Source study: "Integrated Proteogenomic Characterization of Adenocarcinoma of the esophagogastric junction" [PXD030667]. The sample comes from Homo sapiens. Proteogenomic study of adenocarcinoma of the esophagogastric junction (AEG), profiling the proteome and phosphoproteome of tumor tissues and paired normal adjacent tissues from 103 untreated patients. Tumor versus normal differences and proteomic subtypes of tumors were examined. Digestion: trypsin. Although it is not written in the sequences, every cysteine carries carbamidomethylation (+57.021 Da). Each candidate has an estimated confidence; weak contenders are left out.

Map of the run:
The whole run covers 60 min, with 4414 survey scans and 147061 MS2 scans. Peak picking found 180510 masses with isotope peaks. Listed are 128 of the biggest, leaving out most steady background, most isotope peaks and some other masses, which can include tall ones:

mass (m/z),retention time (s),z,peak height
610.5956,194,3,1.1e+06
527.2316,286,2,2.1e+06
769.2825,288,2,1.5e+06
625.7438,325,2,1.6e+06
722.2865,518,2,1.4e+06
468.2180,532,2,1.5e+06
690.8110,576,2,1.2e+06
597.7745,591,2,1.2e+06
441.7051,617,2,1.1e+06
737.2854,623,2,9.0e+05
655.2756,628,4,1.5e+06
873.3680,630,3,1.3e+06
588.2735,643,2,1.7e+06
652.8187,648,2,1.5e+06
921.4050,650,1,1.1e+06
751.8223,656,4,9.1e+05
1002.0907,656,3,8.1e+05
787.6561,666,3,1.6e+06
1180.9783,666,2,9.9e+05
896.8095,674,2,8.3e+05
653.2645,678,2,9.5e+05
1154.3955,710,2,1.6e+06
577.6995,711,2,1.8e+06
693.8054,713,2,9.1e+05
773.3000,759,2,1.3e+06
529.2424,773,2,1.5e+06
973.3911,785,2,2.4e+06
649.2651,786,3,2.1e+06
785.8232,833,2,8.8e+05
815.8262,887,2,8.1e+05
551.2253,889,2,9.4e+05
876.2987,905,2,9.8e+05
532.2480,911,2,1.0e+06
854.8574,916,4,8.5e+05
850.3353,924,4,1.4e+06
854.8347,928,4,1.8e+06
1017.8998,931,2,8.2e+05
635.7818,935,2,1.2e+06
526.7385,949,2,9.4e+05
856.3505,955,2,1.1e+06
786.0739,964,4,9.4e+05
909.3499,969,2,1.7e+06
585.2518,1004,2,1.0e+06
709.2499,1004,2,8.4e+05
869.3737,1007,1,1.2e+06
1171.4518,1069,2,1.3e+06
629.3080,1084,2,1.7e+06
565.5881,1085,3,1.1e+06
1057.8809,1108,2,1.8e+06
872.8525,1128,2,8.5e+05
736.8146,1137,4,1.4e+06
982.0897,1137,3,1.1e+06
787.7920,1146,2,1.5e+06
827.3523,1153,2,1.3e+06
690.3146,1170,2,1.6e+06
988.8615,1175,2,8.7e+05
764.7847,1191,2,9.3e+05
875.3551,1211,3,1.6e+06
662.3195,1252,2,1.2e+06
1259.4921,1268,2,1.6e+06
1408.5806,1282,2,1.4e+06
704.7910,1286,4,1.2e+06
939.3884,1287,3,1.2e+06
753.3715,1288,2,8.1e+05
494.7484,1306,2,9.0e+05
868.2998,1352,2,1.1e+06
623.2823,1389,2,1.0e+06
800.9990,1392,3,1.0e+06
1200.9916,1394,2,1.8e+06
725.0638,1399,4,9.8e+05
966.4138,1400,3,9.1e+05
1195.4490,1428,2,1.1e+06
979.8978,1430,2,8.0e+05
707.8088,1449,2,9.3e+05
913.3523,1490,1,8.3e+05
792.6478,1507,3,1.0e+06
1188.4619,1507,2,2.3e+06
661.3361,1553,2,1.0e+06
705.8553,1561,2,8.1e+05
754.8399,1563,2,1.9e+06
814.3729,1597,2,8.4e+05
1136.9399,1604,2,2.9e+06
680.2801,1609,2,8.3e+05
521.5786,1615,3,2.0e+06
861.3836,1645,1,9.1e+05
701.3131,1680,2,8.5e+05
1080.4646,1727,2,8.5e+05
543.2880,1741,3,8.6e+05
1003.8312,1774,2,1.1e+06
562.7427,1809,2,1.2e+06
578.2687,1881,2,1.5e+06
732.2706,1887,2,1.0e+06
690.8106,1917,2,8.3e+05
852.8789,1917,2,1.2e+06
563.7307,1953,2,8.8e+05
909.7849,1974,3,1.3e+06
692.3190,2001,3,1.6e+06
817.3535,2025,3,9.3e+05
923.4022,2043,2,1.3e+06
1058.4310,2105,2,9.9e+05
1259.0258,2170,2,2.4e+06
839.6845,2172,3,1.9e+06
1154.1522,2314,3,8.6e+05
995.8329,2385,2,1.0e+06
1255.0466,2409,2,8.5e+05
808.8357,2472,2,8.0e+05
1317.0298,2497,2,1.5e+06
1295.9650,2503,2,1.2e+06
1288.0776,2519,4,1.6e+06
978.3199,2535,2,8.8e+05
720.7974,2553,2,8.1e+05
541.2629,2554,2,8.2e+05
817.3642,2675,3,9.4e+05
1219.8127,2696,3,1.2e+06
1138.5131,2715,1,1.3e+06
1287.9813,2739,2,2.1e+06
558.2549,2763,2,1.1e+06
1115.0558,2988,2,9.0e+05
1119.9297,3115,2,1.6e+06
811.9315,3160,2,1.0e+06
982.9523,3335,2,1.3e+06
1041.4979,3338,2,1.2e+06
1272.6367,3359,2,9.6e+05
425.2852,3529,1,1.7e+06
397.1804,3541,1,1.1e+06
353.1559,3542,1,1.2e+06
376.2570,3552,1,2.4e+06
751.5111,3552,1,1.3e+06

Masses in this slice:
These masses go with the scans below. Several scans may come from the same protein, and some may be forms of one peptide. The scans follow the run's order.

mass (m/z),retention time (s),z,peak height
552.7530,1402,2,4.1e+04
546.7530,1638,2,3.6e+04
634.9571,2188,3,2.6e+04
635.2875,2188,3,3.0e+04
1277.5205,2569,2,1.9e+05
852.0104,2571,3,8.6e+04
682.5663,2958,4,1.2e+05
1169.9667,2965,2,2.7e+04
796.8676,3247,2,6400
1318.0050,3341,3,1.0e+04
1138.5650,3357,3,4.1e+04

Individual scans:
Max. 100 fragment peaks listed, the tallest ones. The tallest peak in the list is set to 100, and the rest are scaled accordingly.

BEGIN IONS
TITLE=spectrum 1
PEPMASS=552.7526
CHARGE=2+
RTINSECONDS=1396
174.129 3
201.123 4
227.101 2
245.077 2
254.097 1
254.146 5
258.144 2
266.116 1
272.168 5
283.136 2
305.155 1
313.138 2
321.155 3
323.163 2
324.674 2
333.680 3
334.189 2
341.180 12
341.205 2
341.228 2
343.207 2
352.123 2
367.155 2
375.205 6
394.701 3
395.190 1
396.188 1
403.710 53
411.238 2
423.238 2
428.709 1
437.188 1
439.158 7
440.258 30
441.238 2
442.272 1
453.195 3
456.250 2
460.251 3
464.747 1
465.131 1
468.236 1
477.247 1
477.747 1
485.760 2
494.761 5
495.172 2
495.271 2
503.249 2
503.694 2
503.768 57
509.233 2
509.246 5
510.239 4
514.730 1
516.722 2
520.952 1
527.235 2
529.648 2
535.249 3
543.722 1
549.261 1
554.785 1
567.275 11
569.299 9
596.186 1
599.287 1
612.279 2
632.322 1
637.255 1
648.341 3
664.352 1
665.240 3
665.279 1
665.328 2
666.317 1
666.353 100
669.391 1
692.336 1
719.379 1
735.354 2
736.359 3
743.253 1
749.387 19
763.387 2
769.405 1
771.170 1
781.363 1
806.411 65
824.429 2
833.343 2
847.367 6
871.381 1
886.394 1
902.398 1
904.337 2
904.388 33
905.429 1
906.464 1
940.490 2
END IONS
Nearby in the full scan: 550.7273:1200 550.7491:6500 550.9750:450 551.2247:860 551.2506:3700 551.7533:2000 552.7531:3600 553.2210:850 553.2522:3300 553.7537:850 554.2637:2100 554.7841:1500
Peaks accounted for: 201.123 is b2, 227.101 is PE internal, 258.144 is b3, 272.168 is y2, 324.674 is y6-H2O^2, 333.680 is y6^2, 341.180 is b4-H3PO4, 343.207 is y3, 352.123 is LGT(ph) internal, 375.205 is y7-H3PO4^2, 395.190 is PEPA internal, 403.710 is y8-H3PO4^2, 423.238 is y4-NH3, 439.158 is b4, 440.258 is y4, 460.251 is y9-H3PO4^2, 503.768 is precursor-H3PO4^2, 509.246 is y9^2, 567.275 is b6-H3PO4, 569.299 is y5, 637.255 is a6, 648.341 is y6-H2O, 665.240 is b6, 666.353 is y6, 735.354 is b8-H3PO4, 749.387 is y7-H3PO4, 806.411 is y8-H3PO4, 833.343 is b8, 847.367 is y7, 904.388 is y8
What it could be:
- SLGT(ph)PEPAPR | 99%

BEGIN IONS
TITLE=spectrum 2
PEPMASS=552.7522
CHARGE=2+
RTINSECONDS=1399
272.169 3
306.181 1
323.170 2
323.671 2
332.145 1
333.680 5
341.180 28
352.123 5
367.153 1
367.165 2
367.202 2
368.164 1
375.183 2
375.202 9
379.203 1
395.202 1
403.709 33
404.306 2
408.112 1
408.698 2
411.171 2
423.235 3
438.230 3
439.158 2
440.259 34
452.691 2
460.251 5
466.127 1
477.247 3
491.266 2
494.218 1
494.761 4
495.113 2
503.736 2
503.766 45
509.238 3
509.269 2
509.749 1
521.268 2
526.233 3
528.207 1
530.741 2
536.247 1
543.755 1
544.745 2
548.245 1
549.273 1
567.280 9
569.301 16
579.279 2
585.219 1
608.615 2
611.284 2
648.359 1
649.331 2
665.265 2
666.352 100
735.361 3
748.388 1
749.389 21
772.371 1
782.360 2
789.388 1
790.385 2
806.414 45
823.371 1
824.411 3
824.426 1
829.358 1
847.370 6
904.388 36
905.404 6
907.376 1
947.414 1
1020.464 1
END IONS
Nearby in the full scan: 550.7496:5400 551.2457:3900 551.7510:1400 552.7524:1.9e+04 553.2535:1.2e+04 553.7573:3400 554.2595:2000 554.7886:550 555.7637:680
Same precursor as scan 1 and at about the same time. Shared peaks include scan 1's y2, y4, y5, y6, y6^2, y7, y8 and y9^2.
Peaks accounted for: 272.169 is y2, 333.680 is y6^2, 341.180 is b4-H3PO4, 352.123 is LGT(ph) internal, 375.202 is y7-H3PO4^2, 403.709 is y8-H3PO4^2, 408.112 is T(ph)PE internal, 423.235 is y4-NH3, 438.230 is b5-H3PO4, 439.158 is b4, 440.259 is y4, 460.251 is y9-H3PO4^2, 503.766 is precursor-H3PO4^2, 509.238 is y9^2, 543.755 is precursor-H2O^2, 567.280 is b6-H3PO4, 569.301 is y5, 649.331 is y6-NH3, 666.352 is y6, 735.361 is b8-H3PO4, 749.389 is y7-H3PO4, 806.414 is y8-H3PO4, 829.358 is y7-H2O, 847.370 is y7, 904.388 is y8
What it could be:
- SLGT(ph)PEPAPR | 99%

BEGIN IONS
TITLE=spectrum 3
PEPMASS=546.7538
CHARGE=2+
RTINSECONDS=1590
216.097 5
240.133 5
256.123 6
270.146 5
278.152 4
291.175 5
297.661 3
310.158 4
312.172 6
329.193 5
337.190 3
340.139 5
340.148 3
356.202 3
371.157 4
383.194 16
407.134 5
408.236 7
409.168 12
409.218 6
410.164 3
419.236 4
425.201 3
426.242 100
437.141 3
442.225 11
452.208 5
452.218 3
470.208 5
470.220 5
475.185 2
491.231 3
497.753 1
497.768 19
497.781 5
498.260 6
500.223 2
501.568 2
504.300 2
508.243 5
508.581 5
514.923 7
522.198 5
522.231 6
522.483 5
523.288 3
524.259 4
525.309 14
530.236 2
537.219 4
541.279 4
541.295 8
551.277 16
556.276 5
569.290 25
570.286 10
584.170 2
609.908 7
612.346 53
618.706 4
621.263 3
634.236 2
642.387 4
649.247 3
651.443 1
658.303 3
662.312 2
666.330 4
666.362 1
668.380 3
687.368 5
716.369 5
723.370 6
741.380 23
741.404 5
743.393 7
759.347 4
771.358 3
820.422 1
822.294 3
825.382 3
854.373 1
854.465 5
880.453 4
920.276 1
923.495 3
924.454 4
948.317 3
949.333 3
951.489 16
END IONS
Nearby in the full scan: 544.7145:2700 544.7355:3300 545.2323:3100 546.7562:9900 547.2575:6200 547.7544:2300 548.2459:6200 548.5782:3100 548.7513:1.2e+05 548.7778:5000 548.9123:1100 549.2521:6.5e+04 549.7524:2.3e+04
Peaks accounted for: 329.193 is y3, 409.218 is y4-NH3, 426.242 is y4, 470.220 is b5-H3PO4, 497.768 is precursor-H3PO4^2, 525.309 is y5, 569.290 is b6-H3PO4, 612.346 is y6, 649.247 is b6-H2O, 723.370 is y7-H2O, 741.380 is y7, 854.465 is y8
What it could be:
- AS(ph)LESVPPGR | 99%

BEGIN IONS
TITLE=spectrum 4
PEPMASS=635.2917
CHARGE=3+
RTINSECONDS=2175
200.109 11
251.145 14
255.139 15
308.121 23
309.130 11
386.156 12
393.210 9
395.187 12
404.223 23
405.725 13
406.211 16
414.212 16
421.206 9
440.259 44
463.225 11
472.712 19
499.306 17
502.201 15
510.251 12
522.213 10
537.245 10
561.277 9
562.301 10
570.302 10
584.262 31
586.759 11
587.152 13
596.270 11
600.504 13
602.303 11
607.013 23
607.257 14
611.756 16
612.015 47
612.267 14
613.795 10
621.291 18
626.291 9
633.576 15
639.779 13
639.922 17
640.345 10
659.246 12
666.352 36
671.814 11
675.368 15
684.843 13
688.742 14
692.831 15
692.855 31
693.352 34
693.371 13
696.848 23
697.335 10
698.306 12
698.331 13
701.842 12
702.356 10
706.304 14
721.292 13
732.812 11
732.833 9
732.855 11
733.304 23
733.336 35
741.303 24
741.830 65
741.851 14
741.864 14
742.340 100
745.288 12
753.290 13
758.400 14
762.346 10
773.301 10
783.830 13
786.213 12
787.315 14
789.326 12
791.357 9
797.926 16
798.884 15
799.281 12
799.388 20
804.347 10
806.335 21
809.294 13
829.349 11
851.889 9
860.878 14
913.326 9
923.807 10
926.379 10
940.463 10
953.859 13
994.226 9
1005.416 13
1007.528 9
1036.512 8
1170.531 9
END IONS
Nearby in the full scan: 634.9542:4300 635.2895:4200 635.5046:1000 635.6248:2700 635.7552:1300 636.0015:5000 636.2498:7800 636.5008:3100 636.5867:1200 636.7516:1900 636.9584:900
Peaks accounted for: 255.139 is y2-NH3, 308.121 is b3, 393.210 is a4, 421.206 is b4, 440.259 is y4, 602.303 is precursor-H3PO4^3, 612.267 is y11-H2O^2, 621.291 is y11^2, 666.352 is y6, 692.855 is y14-H3PO4^2, 693.352 is y14-H3PO4^2+i, 732.833 is y14-H2O^2, 733.336 is y14-NH3^2, 741.830 is y14^2, 799.388 is b8, 829.349 is y7-H2O
What it could be:
- SGYIPSGHSLGT(ph)PEPAPR isolated at M+1 | 40%
- SGYIPSGHS(ph)LGTPEPAPR isolated at M+1 | 15%
- something else | 45%
Positional isomers that this scan does not fully resolve.

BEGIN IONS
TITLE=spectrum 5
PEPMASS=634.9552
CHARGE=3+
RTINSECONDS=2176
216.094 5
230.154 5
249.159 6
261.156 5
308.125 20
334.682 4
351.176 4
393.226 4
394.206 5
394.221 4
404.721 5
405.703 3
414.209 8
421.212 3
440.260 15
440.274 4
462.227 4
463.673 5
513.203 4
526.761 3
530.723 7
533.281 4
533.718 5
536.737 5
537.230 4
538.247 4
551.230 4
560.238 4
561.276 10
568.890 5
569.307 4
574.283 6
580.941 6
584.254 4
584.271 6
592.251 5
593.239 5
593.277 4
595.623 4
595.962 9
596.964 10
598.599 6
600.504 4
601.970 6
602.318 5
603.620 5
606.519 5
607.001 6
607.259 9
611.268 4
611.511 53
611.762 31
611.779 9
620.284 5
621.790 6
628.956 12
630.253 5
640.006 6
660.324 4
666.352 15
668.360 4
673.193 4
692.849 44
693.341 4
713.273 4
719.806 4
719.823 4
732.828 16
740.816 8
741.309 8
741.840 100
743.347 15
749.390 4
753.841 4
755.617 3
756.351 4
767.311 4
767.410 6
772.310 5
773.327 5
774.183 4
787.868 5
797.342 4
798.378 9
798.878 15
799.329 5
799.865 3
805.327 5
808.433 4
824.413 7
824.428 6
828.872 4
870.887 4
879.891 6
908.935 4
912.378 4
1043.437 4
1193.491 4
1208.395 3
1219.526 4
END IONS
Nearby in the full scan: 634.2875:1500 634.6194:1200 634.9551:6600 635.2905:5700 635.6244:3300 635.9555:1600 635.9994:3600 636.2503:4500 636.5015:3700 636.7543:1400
Compared with scan 1, the neutral mass is about 798.35 Da heavier. Recurring here: that scan's y4, y5 and y6.
Peaks accounted for: 308.125 is b3, 421.212 is b4, 440.260 is y4, 569.307 is y5, 628.956 is precursor-H2O^3, 666.352 is y6, 692.849 is y14-H3PO4^2, 732.828 is y14-H2O^2, 741.840 is y14^2, 749.390 is y7-H2O, 767.410 is y7, 798.378 is y15^2, 798.878 is y15^2+i, 824.428 is y8, 1219.526 is b12-H2O
What it could be:
- SGYIPSGHS(ph)LGTPEPAPR | 70%
- SGYIPS(ph)GHSLGTPEPAPR | 20%
Positional isomers that this scan does not fully resolve.

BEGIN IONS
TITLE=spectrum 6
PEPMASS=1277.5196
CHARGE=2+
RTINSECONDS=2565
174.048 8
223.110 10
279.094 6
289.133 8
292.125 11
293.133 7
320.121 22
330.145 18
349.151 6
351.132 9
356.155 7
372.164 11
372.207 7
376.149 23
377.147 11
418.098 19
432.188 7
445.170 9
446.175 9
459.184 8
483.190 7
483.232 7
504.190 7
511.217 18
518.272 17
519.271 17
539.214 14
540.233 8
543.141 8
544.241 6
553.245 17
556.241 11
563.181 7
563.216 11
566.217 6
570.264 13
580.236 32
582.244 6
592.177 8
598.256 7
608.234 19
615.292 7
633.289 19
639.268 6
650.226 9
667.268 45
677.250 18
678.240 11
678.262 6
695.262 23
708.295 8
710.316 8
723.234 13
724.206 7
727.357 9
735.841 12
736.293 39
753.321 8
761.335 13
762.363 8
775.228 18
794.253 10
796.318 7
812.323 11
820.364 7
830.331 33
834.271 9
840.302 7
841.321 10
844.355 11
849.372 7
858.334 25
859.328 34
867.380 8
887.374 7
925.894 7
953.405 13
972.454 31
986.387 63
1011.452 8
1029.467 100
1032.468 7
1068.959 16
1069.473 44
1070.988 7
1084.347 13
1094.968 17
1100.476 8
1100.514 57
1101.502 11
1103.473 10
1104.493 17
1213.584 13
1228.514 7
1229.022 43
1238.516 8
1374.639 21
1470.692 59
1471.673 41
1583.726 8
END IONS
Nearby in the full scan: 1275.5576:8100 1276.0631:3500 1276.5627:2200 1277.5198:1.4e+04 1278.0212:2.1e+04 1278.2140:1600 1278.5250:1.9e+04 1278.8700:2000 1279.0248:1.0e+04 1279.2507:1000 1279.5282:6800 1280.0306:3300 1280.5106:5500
Peaks accounted for: 223.110 is a2, 320.121 is b3-H3PO4, 372.164 is FHS internal, 376.149 is PYD internal, 418.098 is b3, 518.272 is y4, 543.141 is S(ph)PYD internal, 580.236 is b5-H3PO4, 615.292 is y5-H2O, 633.289 is y5, 667.268 is PYDYQ internal, 695.262 is b6-H3PO4, 735.841 is y13^2, 775.228 is b6-H2O, 858.334 is b7-H3PO4, 972.454 is y8, 986.387 is b8-H3PO4, 1011.452 is y9-H2O, 1029.467 is y9, 1068.959 is y18^2, 1084.347 is b8, 1100.514 is y10, 1103.473 is y19-H3PO4^2, 1213.584 is y11, 1228.514 is precursor-H3PO4^2, 1470.692 is y13
What it could be:
- SYS(ph)PYDYQPCLAGPNQDFHSK | 70%
- S(ph)YSPYDYQPCLAGPNQDFHSK | 25%
Positional isomers that this scan does not fully resolve.

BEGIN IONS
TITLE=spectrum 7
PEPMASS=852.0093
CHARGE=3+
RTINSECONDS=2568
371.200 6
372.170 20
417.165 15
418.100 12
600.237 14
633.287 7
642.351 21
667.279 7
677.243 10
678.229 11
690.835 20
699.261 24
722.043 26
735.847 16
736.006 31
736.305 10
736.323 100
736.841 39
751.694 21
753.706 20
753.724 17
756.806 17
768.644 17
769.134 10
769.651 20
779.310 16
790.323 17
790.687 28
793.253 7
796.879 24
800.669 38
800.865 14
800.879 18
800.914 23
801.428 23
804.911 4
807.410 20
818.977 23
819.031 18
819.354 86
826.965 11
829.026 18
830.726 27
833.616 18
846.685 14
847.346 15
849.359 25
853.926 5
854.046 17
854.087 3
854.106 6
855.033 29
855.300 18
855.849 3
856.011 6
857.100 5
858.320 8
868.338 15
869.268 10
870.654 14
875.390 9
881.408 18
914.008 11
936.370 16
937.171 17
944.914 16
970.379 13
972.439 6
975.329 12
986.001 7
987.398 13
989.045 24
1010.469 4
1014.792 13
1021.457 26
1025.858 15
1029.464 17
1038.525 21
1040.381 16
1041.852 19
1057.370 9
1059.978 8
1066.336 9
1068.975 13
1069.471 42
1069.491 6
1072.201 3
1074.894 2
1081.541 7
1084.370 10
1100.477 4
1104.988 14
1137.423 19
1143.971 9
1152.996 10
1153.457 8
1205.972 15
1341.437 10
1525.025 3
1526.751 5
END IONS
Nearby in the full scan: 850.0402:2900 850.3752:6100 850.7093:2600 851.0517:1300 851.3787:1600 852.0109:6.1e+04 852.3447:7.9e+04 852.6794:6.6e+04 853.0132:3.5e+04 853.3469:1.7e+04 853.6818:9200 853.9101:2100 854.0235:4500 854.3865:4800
Peaks accounted for: 371.200 is y3, 372.170 is y6-H2O^2, 418.100 is b3, 633.287 is y5, 678.229 is b5, 735.847 is y13^2, 793.253 is b6, 819.354 is precursor-H3PO4^3, 858.320 is b7-H3PO4, 875.390 is y7, 881.408 is y15^2, 972.439 is y8, 1029.464 is y9, 1059.978 is y18-H2O^2, 1066.336 is b8-H2O, 1068.975 is y18^2, 1084.370 is b8, 1341.437 is b10
What it could be:
- S(ph)YSPYDYQPCLAGPNQDFHSK | 50%
- SYS(ph)PYDYQPCLAGPNQDFHSK | 35%
- SY(ph)SPYDYQPCLAGPNQDFHSK | 15%
Positional isomers that this scan does not fully resolve.

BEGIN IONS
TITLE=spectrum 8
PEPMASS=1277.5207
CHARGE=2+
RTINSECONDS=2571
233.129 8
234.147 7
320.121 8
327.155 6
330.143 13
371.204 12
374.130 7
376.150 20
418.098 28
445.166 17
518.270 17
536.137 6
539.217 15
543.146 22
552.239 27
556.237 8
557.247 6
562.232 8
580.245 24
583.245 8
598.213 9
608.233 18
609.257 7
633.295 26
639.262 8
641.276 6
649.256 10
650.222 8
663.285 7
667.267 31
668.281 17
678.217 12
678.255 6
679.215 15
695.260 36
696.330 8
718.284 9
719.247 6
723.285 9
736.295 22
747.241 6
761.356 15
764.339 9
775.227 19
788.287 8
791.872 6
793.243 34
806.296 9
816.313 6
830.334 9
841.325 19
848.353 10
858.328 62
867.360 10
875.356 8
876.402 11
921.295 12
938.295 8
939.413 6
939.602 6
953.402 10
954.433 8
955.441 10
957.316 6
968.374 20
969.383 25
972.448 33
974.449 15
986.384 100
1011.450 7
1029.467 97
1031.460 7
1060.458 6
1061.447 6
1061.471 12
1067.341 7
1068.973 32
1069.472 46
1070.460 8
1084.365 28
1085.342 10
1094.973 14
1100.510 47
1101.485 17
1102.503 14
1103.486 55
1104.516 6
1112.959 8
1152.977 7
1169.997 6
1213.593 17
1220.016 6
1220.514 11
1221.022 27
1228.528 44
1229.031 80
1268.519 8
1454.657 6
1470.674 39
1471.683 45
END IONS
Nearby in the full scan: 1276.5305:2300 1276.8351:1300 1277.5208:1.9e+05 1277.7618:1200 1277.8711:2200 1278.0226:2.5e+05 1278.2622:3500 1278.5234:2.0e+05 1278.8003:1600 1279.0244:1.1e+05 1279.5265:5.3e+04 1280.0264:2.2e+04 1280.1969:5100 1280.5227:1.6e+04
Peaks accounted for: 234.147 is y2, 320.121 is b3-H3PO4, 371.204 is y3, 376.150 is PYD internal, 418.098 is b3, 518.270 is y4, 539.217 is PYDY internal, 543.146 is S(ph)PYD internal, 580.245 is b5-H3PO4, 633.295 is y5, 650.222 is a5, 667.267 is PYDYQ internal, 678.217 is b5, 695.260 is b6-H3PO4, 761.356 is y6, 775.227 is b6-H2O, 793.243 is b6, 858.328 is b7-H3PO4, 938.295 is b7-H2O, 954.433 is y8-H2O, 955.441 is y8-H2O+i, 972.448 is y8, 986.384 is b8-H3PO4, 1011.450 is y9-H2O, 1029.467 is y9, 1060.458 is y18-NH3^2, 1067.341 is b8-NH3, 1068.973 is y18^2, 1069.472 is y18^2+i, 1084.365 is b8, 1100.510 is y10, 1103.486 is y19-H3PO4^2, 1213.593 is y11, 1228.528 is precursor-H3PO4^2, 1229.031 is precursor-H3PO4^2+i, 1268.519 is precursor-H2O^2, 1470.674 is y13, 1471.683 is y13+i
What it could be:
- SYS(ph)PYDYQPCLAGPNQDFHSK | 90%
- S(ph)YSPYDYQPCLAGPNQDFHSK | 10%
Positional isomers that this scan does not fully resolve.

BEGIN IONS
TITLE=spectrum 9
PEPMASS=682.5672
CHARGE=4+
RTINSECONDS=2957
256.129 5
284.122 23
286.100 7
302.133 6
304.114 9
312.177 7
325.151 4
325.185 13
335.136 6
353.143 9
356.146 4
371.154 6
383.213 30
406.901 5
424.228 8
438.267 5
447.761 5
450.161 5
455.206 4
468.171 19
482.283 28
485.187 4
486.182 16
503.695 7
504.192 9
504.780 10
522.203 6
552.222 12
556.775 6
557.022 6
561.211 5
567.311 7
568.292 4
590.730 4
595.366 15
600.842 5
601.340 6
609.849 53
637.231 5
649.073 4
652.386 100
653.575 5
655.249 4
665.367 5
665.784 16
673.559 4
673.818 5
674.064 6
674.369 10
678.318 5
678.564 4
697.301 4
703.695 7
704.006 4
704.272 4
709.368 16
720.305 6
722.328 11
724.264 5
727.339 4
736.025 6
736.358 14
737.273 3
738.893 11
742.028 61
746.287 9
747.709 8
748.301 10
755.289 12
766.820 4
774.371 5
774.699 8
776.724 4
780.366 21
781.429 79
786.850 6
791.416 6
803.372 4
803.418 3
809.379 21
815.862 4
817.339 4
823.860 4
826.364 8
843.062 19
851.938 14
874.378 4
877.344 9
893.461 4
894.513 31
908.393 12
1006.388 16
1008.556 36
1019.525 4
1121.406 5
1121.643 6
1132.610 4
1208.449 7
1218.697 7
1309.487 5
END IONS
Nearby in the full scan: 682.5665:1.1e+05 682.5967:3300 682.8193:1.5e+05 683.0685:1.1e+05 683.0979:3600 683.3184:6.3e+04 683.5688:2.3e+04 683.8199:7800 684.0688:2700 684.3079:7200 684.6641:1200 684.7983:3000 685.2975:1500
Peaks accounted for: 284.122 is b3-H2O, 286.100 is TSD-H2O internal, 302.133 is b3, 304.114 is TSD internal, 312.177 is y2, 325.185 is PLN internal, 356.146 is PEE internal, 371.154 is b4-H2O, 383.213 is y3, 406.901 is y11^3, 438.267 is PLNL internal, 447.761 is y8^2, 482.283 is y4, 485.187 is PEEE internal, 486.182 is b5-H2O, 504.192 is b5, 504.780 is y9^2, 522.203 is PSRT(ph) internal, 567.311 is PLNLE internal, 568.292 is y15^3, 595.366 is y5, 600.842 is y11-H2O^2, 601.340 is y11-NH3^2, 609.849 is y11^2, 652.386 is y6, 665.367 is y12-H2O^2, 674.369 is y12^2, 678.318 is precursor-NH3^4, 678.564 is precursor-NH3^4+i, 738.893 is y13^2, 742.028 is y19^3, 746.287 is b13-H2O^2, 748.301 is PSRT(ph)PE internal, 755.289 is b13^2, 780.366 is y20^3, 781.429 is y7, 803.418 is y14^2, 809.379 is y21^3, 826.364 is b8-H2O, 843.062 is y22^3, 851.938 is y15^2, 893.461 is y16-H3PO4^2, 894.513 is y8, 1008.556 is y9, 1121.643 is y10, 1218.697 is y11
What it could be:
- EATSDPSRT(ph)PEEEPLNLEGLVAHR | 80%
- EATSDPS(ph)RTPEEEPLNLEGLVAHR | 15%
Positional isomers that this scan does not fully resolve.

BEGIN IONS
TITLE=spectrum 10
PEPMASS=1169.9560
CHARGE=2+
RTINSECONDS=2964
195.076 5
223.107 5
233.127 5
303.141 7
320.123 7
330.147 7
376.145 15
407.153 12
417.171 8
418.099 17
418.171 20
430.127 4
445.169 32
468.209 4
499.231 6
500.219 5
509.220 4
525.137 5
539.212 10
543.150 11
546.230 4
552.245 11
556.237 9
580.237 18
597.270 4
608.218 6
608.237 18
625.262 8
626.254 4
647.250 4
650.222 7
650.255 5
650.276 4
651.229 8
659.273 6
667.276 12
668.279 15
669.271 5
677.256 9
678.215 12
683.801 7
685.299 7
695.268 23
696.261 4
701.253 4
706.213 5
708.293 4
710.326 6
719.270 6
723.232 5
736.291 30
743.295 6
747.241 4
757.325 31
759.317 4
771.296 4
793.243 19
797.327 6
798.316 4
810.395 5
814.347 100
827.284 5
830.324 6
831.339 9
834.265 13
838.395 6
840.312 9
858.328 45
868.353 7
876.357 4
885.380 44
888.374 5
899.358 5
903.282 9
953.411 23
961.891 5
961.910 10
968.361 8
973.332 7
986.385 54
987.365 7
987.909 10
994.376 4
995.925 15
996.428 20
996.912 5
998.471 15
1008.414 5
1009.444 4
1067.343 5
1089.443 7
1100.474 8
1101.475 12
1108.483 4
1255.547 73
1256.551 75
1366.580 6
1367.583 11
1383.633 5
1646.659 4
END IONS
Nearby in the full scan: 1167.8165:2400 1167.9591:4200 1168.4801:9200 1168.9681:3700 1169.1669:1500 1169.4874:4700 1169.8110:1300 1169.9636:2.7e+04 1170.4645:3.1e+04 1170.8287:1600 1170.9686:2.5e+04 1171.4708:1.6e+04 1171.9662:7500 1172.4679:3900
Against scan 8, this peptide measures about 215.13 Da lighter. The peaks in common include that scan's b3, b5 and b6. Shifted by that mass: that scan's y4 to 303.141 (y2 here), y5 to 418.171 (y3 here), y6 to 546.230 (y4 here), y8 to 757.325 (y6 here), y9 to 814.347 (y7 here).
Peaks accounted for: 223.107 is a2, 303.141 is y2, 320.123 is b3-H3PO4, 407.153 is DYQ internal, 417.171 is b4-H3PO4, 418.099 is b3, 418.171 is y3, 499.231 is QPCL internal, 539.212 is PYDY internal, 543.150 is S(ph)PYD internal, 546.230 is y4, 580.237 is b5-H3PO4, 650.222 is a5, 678.215 is b5, 683.801 is y12-NH3^2, 695.268 is b6-H3PO4, 757.325 is y6, 793.243 is b6, 797.327 is y7-NH3, 814.347 is y7, 831.339 is y14^2, 858.328 is b7-H3PO4, 868.353 is y8-NH3, 885.380 is y8, 986.385 is b8-H3PO4, 995.925 is y17-H3PO4^2, 996.428 is y17-H3PO4^2+i, 998.471 is y9, 1067.343 is b8-NH3, 1255.547 is y11, 1256.551 is y11+i, 1366.580 is y12-NH3
What it could be:
- SYS(ph)PYDYQPCLAGPNQDFH | 90%
- S(ph)YSPYDYQPCLAGPNQDFH | 10%
Positional isomers that this scan does not fully resolve.

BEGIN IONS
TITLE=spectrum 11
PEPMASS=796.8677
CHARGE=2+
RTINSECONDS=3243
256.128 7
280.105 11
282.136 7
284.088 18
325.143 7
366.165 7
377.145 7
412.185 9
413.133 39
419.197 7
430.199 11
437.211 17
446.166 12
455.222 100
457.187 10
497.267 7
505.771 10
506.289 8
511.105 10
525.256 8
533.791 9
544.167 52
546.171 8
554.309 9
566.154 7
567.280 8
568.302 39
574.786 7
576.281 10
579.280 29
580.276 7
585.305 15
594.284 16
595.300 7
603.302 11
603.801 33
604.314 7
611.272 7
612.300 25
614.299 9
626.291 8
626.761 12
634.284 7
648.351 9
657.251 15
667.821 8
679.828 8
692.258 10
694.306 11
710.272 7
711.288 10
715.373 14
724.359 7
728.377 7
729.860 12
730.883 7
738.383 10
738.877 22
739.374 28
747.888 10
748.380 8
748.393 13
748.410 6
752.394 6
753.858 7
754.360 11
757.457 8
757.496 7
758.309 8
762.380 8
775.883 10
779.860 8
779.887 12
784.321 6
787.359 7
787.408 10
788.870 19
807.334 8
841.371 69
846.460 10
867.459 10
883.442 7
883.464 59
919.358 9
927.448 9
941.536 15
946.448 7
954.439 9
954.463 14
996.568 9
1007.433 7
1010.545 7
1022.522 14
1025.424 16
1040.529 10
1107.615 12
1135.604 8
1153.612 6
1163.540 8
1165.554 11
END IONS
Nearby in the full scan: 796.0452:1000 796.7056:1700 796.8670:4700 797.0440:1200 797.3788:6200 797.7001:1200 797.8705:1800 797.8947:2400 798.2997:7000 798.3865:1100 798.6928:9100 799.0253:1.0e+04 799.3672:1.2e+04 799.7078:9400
Peaks accounted for: 256.128 is b3, 325.143 is b4-H2O, 412.185 is b5-H2O, 430.199 is b5, 437.211 is y4-H2O, 455.222 is y4, 568.302 is y5, 612.300 is b7-H3PO4, 692.258 is b7-H2O, 710.272 is b7, 715.373 is y6, 747.888 is precursor-H3PO4^2, 748.393 is precursor-H3PO4^2+i, 807.334 is b8, 883.464 is y8, 927.448 is b10-H3PO4, 1007.433 is b10-H2O, 1025.424 is b10, 1040.529 is b11-H3PO4, 1163.540 is y10
What it could be:
- SPASSS(ph)LPAFLPTTH | 50%
- SPASS(ph)SLPAFLPTTH | 20%
- SPAS(ph)SSLPAFLPTTH | 15%
- S(ph)PASSSLPAFLPTTH | 10%
Positional isomers that this scan does not fully resolve.

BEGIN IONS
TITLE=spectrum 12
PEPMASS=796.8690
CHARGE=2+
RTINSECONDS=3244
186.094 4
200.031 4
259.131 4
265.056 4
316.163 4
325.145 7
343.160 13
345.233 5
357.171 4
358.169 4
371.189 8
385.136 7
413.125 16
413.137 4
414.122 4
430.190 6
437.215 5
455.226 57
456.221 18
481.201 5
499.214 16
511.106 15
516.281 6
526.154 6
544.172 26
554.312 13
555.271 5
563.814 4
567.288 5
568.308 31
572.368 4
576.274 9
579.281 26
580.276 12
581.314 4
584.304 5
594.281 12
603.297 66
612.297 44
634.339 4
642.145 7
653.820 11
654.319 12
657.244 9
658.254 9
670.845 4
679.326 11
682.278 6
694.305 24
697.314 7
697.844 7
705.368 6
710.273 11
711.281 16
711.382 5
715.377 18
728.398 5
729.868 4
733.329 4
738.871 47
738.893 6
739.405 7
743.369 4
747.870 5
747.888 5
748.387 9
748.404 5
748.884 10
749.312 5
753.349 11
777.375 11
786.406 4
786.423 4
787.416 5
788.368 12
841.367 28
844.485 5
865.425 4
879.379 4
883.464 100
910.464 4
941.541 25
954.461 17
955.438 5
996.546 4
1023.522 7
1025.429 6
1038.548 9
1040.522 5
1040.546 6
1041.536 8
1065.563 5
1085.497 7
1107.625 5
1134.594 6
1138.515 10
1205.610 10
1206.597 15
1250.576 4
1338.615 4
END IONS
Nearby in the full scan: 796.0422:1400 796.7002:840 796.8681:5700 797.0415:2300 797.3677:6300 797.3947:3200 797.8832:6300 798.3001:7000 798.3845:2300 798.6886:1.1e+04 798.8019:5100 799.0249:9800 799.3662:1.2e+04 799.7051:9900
Peaks accounted for: 316.163 is PAF internal, 325.145 is b4-H2O, 343.160 is b4, 358.169 is y3, 430.190 is b5, 437.215 is y4-H2O, 455.226 is y4, 499.214 is b6-H3PO4, 568.308 is y5, 612.297 is b7-H3PO4, 682.278 is a7, 710.273 is b7, 715.377 is y6, 747.888 is precursor-H3PO4^2, 753.349 is y14^2, 786.406 is y7, 883.464 is y8, 996.546 is y9, 1025.429 is b10, 1040.546 is b11-H3PO4, 1065.563 is y10-H3PO4, 1138.515 is b11, 1250.576 is y11
What it could be:
- SPASSS(ph)LPAFLPTTH | 95%
- SPASS(ph)SLPAFLPTTH | 5%
Positional isomers that this scan does not fully resolve.

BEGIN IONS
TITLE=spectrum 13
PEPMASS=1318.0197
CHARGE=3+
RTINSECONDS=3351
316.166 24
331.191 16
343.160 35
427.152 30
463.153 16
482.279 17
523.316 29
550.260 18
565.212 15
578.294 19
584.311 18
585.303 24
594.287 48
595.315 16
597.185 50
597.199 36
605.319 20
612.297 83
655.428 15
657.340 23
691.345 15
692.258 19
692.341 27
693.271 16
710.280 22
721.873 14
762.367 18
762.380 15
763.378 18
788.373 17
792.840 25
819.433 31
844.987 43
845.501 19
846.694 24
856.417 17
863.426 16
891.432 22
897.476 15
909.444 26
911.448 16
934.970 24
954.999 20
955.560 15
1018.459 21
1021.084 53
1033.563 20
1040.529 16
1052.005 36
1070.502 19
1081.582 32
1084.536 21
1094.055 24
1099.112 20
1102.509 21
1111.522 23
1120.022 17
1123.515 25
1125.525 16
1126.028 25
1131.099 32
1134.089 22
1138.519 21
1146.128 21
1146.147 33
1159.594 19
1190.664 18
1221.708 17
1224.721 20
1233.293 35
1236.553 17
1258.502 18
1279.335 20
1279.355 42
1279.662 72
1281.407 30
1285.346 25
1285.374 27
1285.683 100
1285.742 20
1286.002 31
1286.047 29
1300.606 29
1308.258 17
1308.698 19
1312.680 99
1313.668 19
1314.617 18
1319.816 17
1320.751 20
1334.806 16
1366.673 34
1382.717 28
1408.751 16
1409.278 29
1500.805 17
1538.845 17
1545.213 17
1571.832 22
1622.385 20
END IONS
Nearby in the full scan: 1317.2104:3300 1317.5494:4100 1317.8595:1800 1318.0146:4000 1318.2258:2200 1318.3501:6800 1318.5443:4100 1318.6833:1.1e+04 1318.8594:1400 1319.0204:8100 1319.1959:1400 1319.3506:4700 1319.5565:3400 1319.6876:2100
Peaks accounted for: 597.185 is b6, 612.297 is b7-H3PO4, 692.258 is b7-H2O, 710.280 is b7, 1040.529 is b11-H3PO4, 1084.536 is b22-H3PO4^2, 1138.519 is b11, 1146.147 is y23^2, 1221.708 is y12, 1285.346 is precursor-H3PO4^3, 1285.683 is precursor-H3PO4^3+i, 1300.606 is b26-H2O^2, 1308.698 is y26^2, 1334.806 is y13
What it could be:
- S(ph)PASSSLPAFLPTTHSPPGPQQPPASLPGLTAQPLLSPK | 50%
- SPASS(ph)SLPAFLPTTHSPPGPQQPPASLPGLTAQPLLSPK | 5%
- something else | 45%
Positional isomers that this scan does not fully resolve.

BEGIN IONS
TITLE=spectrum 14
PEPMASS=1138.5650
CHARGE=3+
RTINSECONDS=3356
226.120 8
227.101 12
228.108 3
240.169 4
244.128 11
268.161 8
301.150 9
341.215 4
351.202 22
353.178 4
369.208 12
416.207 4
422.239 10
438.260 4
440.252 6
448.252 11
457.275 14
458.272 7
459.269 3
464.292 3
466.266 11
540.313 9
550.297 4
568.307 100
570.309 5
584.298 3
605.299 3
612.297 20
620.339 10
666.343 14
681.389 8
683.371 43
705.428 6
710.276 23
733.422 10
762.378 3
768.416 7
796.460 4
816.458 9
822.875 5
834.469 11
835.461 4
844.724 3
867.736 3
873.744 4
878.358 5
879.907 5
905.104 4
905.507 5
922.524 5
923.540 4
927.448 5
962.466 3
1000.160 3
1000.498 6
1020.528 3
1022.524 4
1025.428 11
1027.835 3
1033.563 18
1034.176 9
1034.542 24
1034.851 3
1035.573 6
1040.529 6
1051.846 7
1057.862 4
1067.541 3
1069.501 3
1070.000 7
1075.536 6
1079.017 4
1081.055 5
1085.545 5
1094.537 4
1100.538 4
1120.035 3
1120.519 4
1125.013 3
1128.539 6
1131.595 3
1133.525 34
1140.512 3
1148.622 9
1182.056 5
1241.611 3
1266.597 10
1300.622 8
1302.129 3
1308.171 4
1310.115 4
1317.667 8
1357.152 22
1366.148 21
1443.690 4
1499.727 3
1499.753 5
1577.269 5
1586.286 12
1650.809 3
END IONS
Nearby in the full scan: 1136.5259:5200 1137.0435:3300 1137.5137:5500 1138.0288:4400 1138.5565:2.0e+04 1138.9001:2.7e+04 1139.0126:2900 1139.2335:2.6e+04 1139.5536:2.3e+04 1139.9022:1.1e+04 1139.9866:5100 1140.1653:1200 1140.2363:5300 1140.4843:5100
Peaks accounted for: 227.101 is y2-NH3, 244.128 is y2, 301.150 is TAQ internal, 353.178 is PPAS internal, 369.208 is SLPA internal, 416.207 is y4, 440.252 is PGLTA internal, 466.266 is PPASL internal, 568.307 is y6-H2O, 605.299 is PPGPQQ internal, 612.297 is b7-H3PO4, 666.343 is y7-NH3, 683.371 is y7, 710.276 is b7, 796.460 is y8, 878.358 is b9, 879.907 is b17^2, 927.448 is b10-H3PO4, 1020.528 is b21-H3PO4^2, 1025.428 is b10, 1033.563 is y11-H2O, 1034.542 is y11-NH3, 1040.529 is b11-H3PO4, 1069.501 is b21^2, 1070.000 is b21^2+i, 1081.055 is y22-H2O^2, 1120.519 is b11-H2O, 1125.013 is b22-NH3^2, 1131.595 is y12-NH3, 1133.525 is b22^2, 1148.622 is y12, 1182.056 is b23^2, 1300.622 is b26-H2O^2, 1357.152 is b27-H2O^2, 1366.148 is b27^2, 1499.727 is b30^2, 1577.269 is b32-NH3^2
What it could be:
- S(ph)PASSSLPAFLPTTHSPPGPQQPPASLPGLTAQP | 45%
- SPASS(ph)SLPAFLPTTHSPPGPQQPPASLPGLTAQP | 20%
- SPASSS(ph)LPAFLPTTHSPPGPQQPPASLPGLTAQP | 15%
- SPAS(ph)SSLPAFLPTTHSPPGPQQPPASLPGLTAQP | 10%
Positional isomers that this scan does not fully resolve.

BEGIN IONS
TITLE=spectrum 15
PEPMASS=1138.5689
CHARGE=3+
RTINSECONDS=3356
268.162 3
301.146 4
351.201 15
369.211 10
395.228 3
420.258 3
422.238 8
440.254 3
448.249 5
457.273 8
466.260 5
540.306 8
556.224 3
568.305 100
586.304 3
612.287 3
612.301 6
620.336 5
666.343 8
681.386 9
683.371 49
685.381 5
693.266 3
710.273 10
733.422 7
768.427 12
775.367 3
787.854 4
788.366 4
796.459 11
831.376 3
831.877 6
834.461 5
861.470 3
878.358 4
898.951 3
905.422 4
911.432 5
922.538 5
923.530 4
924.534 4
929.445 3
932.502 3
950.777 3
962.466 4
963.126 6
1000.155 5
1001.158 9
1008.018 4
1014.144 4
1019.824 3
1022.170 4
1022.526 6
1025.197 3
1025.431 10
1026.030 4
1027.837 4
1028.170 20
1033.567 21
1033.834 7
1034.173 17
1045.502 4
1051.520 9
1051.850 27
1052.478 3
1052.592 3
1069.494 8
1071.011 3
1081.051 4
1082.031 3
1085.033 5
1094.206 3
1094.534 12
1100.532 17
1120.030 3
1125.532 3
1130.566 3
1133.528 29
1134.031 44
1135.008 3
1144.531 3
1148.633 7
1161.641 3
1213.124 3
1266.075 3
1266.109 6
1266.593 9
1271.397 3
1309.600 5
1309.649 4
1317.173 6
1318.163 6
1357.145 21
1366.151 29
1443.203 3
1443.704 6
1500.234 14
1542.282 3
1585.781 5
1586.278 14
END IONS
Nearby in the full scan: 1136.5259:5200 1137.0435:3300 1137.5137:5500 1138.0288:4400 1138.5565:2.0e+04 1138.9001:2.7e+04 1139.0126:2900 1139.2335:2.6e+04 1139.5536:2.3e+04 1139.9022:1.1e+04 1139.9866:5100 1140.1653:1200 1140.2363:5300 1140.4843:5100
Peaks accounted for: 268.162 is LPG internal, 369.211 is SLPA internal, 568.305 is y6-H2O, 612.301 is b7-H3PO4, 666.343 is y7-NH3, 683.371 is y7, 710.273 is b7, 787.854 is b15^2, 796.459 is y8, 831.376 is b16^2, 831.877 is b16^2+i, 878.358 is b9, 1025.431 is b10, 1033.567 is y11-H2O, 1069.494 is b21^2, 1081.051 is y22-H2O^2, 1133.528 is b22^2, 1134.031 is b22^2+i, 1148.633 is y12, 1266.109 is b25^2, 1309.600 is b26^2, 1317.173 is b27-H3PO4^2, 1357.145 is b27-H2O^2, 1366.151 is b27^2, 1443.203 is b29^2, 1443.704 is b29^2+i, 1585.781 is b32^2, 1586.278 is b32^2+i
What it could be:
- S(ph)PASSSLPAFLPTTHSPPGPQQPPASLPGLTAQP | 35%
- SPASS(ph)SLPAFLPTTHSPPGPQQPPASLPGLTAQP | 25%
- SPASSS(ph)LPAFLPTTHSPPGPQQPPASLPGLTAQP | 20%
- SPAS(ph)SSLPAFLPTTHSPPGPQQPPASLPGLTAQP | 10%
Positional isomers that this scan does not fully resolve.

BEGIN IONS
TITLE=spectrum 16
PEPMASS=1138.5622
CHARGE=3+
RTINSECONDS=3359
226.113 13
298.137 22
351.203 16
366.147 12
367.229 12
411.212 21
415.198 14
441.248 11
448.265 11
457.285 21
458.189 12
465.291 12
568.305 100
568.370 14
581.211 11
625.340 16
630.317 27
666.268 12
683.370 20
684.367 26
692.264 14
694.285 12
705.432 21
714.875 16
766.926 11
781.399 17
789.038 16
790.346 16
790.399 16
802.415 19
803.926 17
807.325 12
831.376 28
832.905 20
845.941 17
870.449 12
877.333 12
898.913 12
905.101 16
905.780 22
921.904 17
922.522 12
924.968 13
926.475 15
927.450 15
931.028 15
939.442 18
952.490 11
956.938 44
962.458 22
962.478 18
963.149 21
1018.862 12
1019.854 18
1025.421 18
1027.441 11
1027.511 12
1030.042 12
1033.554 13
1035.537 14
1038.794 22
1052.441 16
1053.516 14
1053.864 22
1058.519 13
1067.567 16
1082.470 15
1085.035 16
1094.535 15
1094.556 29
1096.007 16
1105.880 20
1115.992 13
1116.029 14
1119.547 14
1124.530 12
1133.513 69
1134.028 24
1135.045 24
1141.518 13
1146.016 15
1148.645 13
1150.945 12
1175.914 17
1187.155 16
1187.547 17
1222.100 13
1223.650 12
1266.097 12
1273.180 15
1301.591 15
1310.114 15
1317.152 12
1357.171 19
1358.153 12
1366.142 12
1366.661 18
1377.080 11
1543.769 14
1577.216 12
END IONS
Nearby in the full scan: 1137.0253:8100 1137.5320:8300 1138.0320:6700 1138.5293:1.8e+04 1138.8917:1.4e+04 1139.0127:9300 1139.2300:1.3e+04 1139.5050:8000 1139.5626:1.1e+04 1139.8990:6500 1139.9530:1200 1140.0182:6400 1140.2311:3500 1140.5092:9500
Peaks accounted for: 298.137 is y3-NH3, 568.305 is y6-H2O, 683.370 is y7, 692.264 is b7-H2O, 807.325 is b8, 831.376 is b16^2, 927.450 is b10-H3PO4, 956.938 is b19^2, 1025.421 is b10, 1033.554 is y11-H2O, 1105.880 is precursor-H3PO4^3, 1124.530 is b22-H2O^2, 1133.513 is b22^2, 1148.645 is y12, 1266.097 is b25^2, 1317.152 is b27-H3PO4^2, 1357.171 is b27-H2O^2, 1366.142 is b27^2
What it could be:
- S(ph)PASSSLPAFLPTTHSPPGPQQPPASLPGLTAQP | 35%
- SPASS(ph)SLPAFLPTTHSPPGPQQPPASLPGLTAQP | 10%
- SPASSS(ph)LPAFLPTTHSPPGPQQPPASLPGLTAQP | 5%
- SPAS(ph)SSLPAFLPTTHSPPGPQQPPASLPGLTAQP | 5%
- something else | 45%
Positional isomers that this scan does not fully resolve.

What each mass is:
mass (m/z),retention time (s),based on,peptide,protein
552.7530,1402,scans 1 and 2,SLGT(ph)PEPAPR,TNS1
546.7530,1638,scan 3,AS(ph)LESVPPGR,TNS1
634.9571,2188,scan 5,SGYIPSGHS(ph)LGTPEPAPR (site uncertain),TNS1
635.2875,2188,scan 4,SGYIPSGHSLGT(ph)PEPAPR isolated at M+1 (only a guess),"TNS1, if the peptide is right"
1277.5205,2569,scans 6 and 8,SYS(ph)PYDYQPCLAGPNQDFHSK (site uncertain),TNS1
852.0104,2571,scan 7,S(ph)YSPYDYQPCLAGPNQDFHSK (site uncertain),TNS1
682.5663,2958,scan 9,EATSDPSRT(ph)PEEEPLNLEGLVAHR (site uncertain),TNS1
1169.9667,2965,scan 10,SYS(ph)PYDYQPCLAGPNQDFH (site uncertain),TNS1
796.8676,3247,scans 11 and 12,SPASSS(ph)LPAFLPTTH (site uncertain),TNS1
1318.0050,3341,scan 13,S(ph)PASSSLPAFLPTTHSPPGPQQPPASLPGLTAQPLLSPK (only a guess),"TNS1, if the peptide is right"
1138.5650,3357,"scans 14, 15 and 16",S(ph)PASSSLPAFLPTTHSPPGPQQPPASLPGLTAQP (site uncertain),TNS1

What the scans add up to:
- Scans 1, 2, 3, 5, 6, 7, 8, 9, 10, 11, 12, 14 and 15: 8 peptides of Tensin-1 (TNS1, Q9HBL0). These scans cover residues 889-971 and 977-1000 of its 1839 residues. Scans 4, 13 and 16 may belong here too.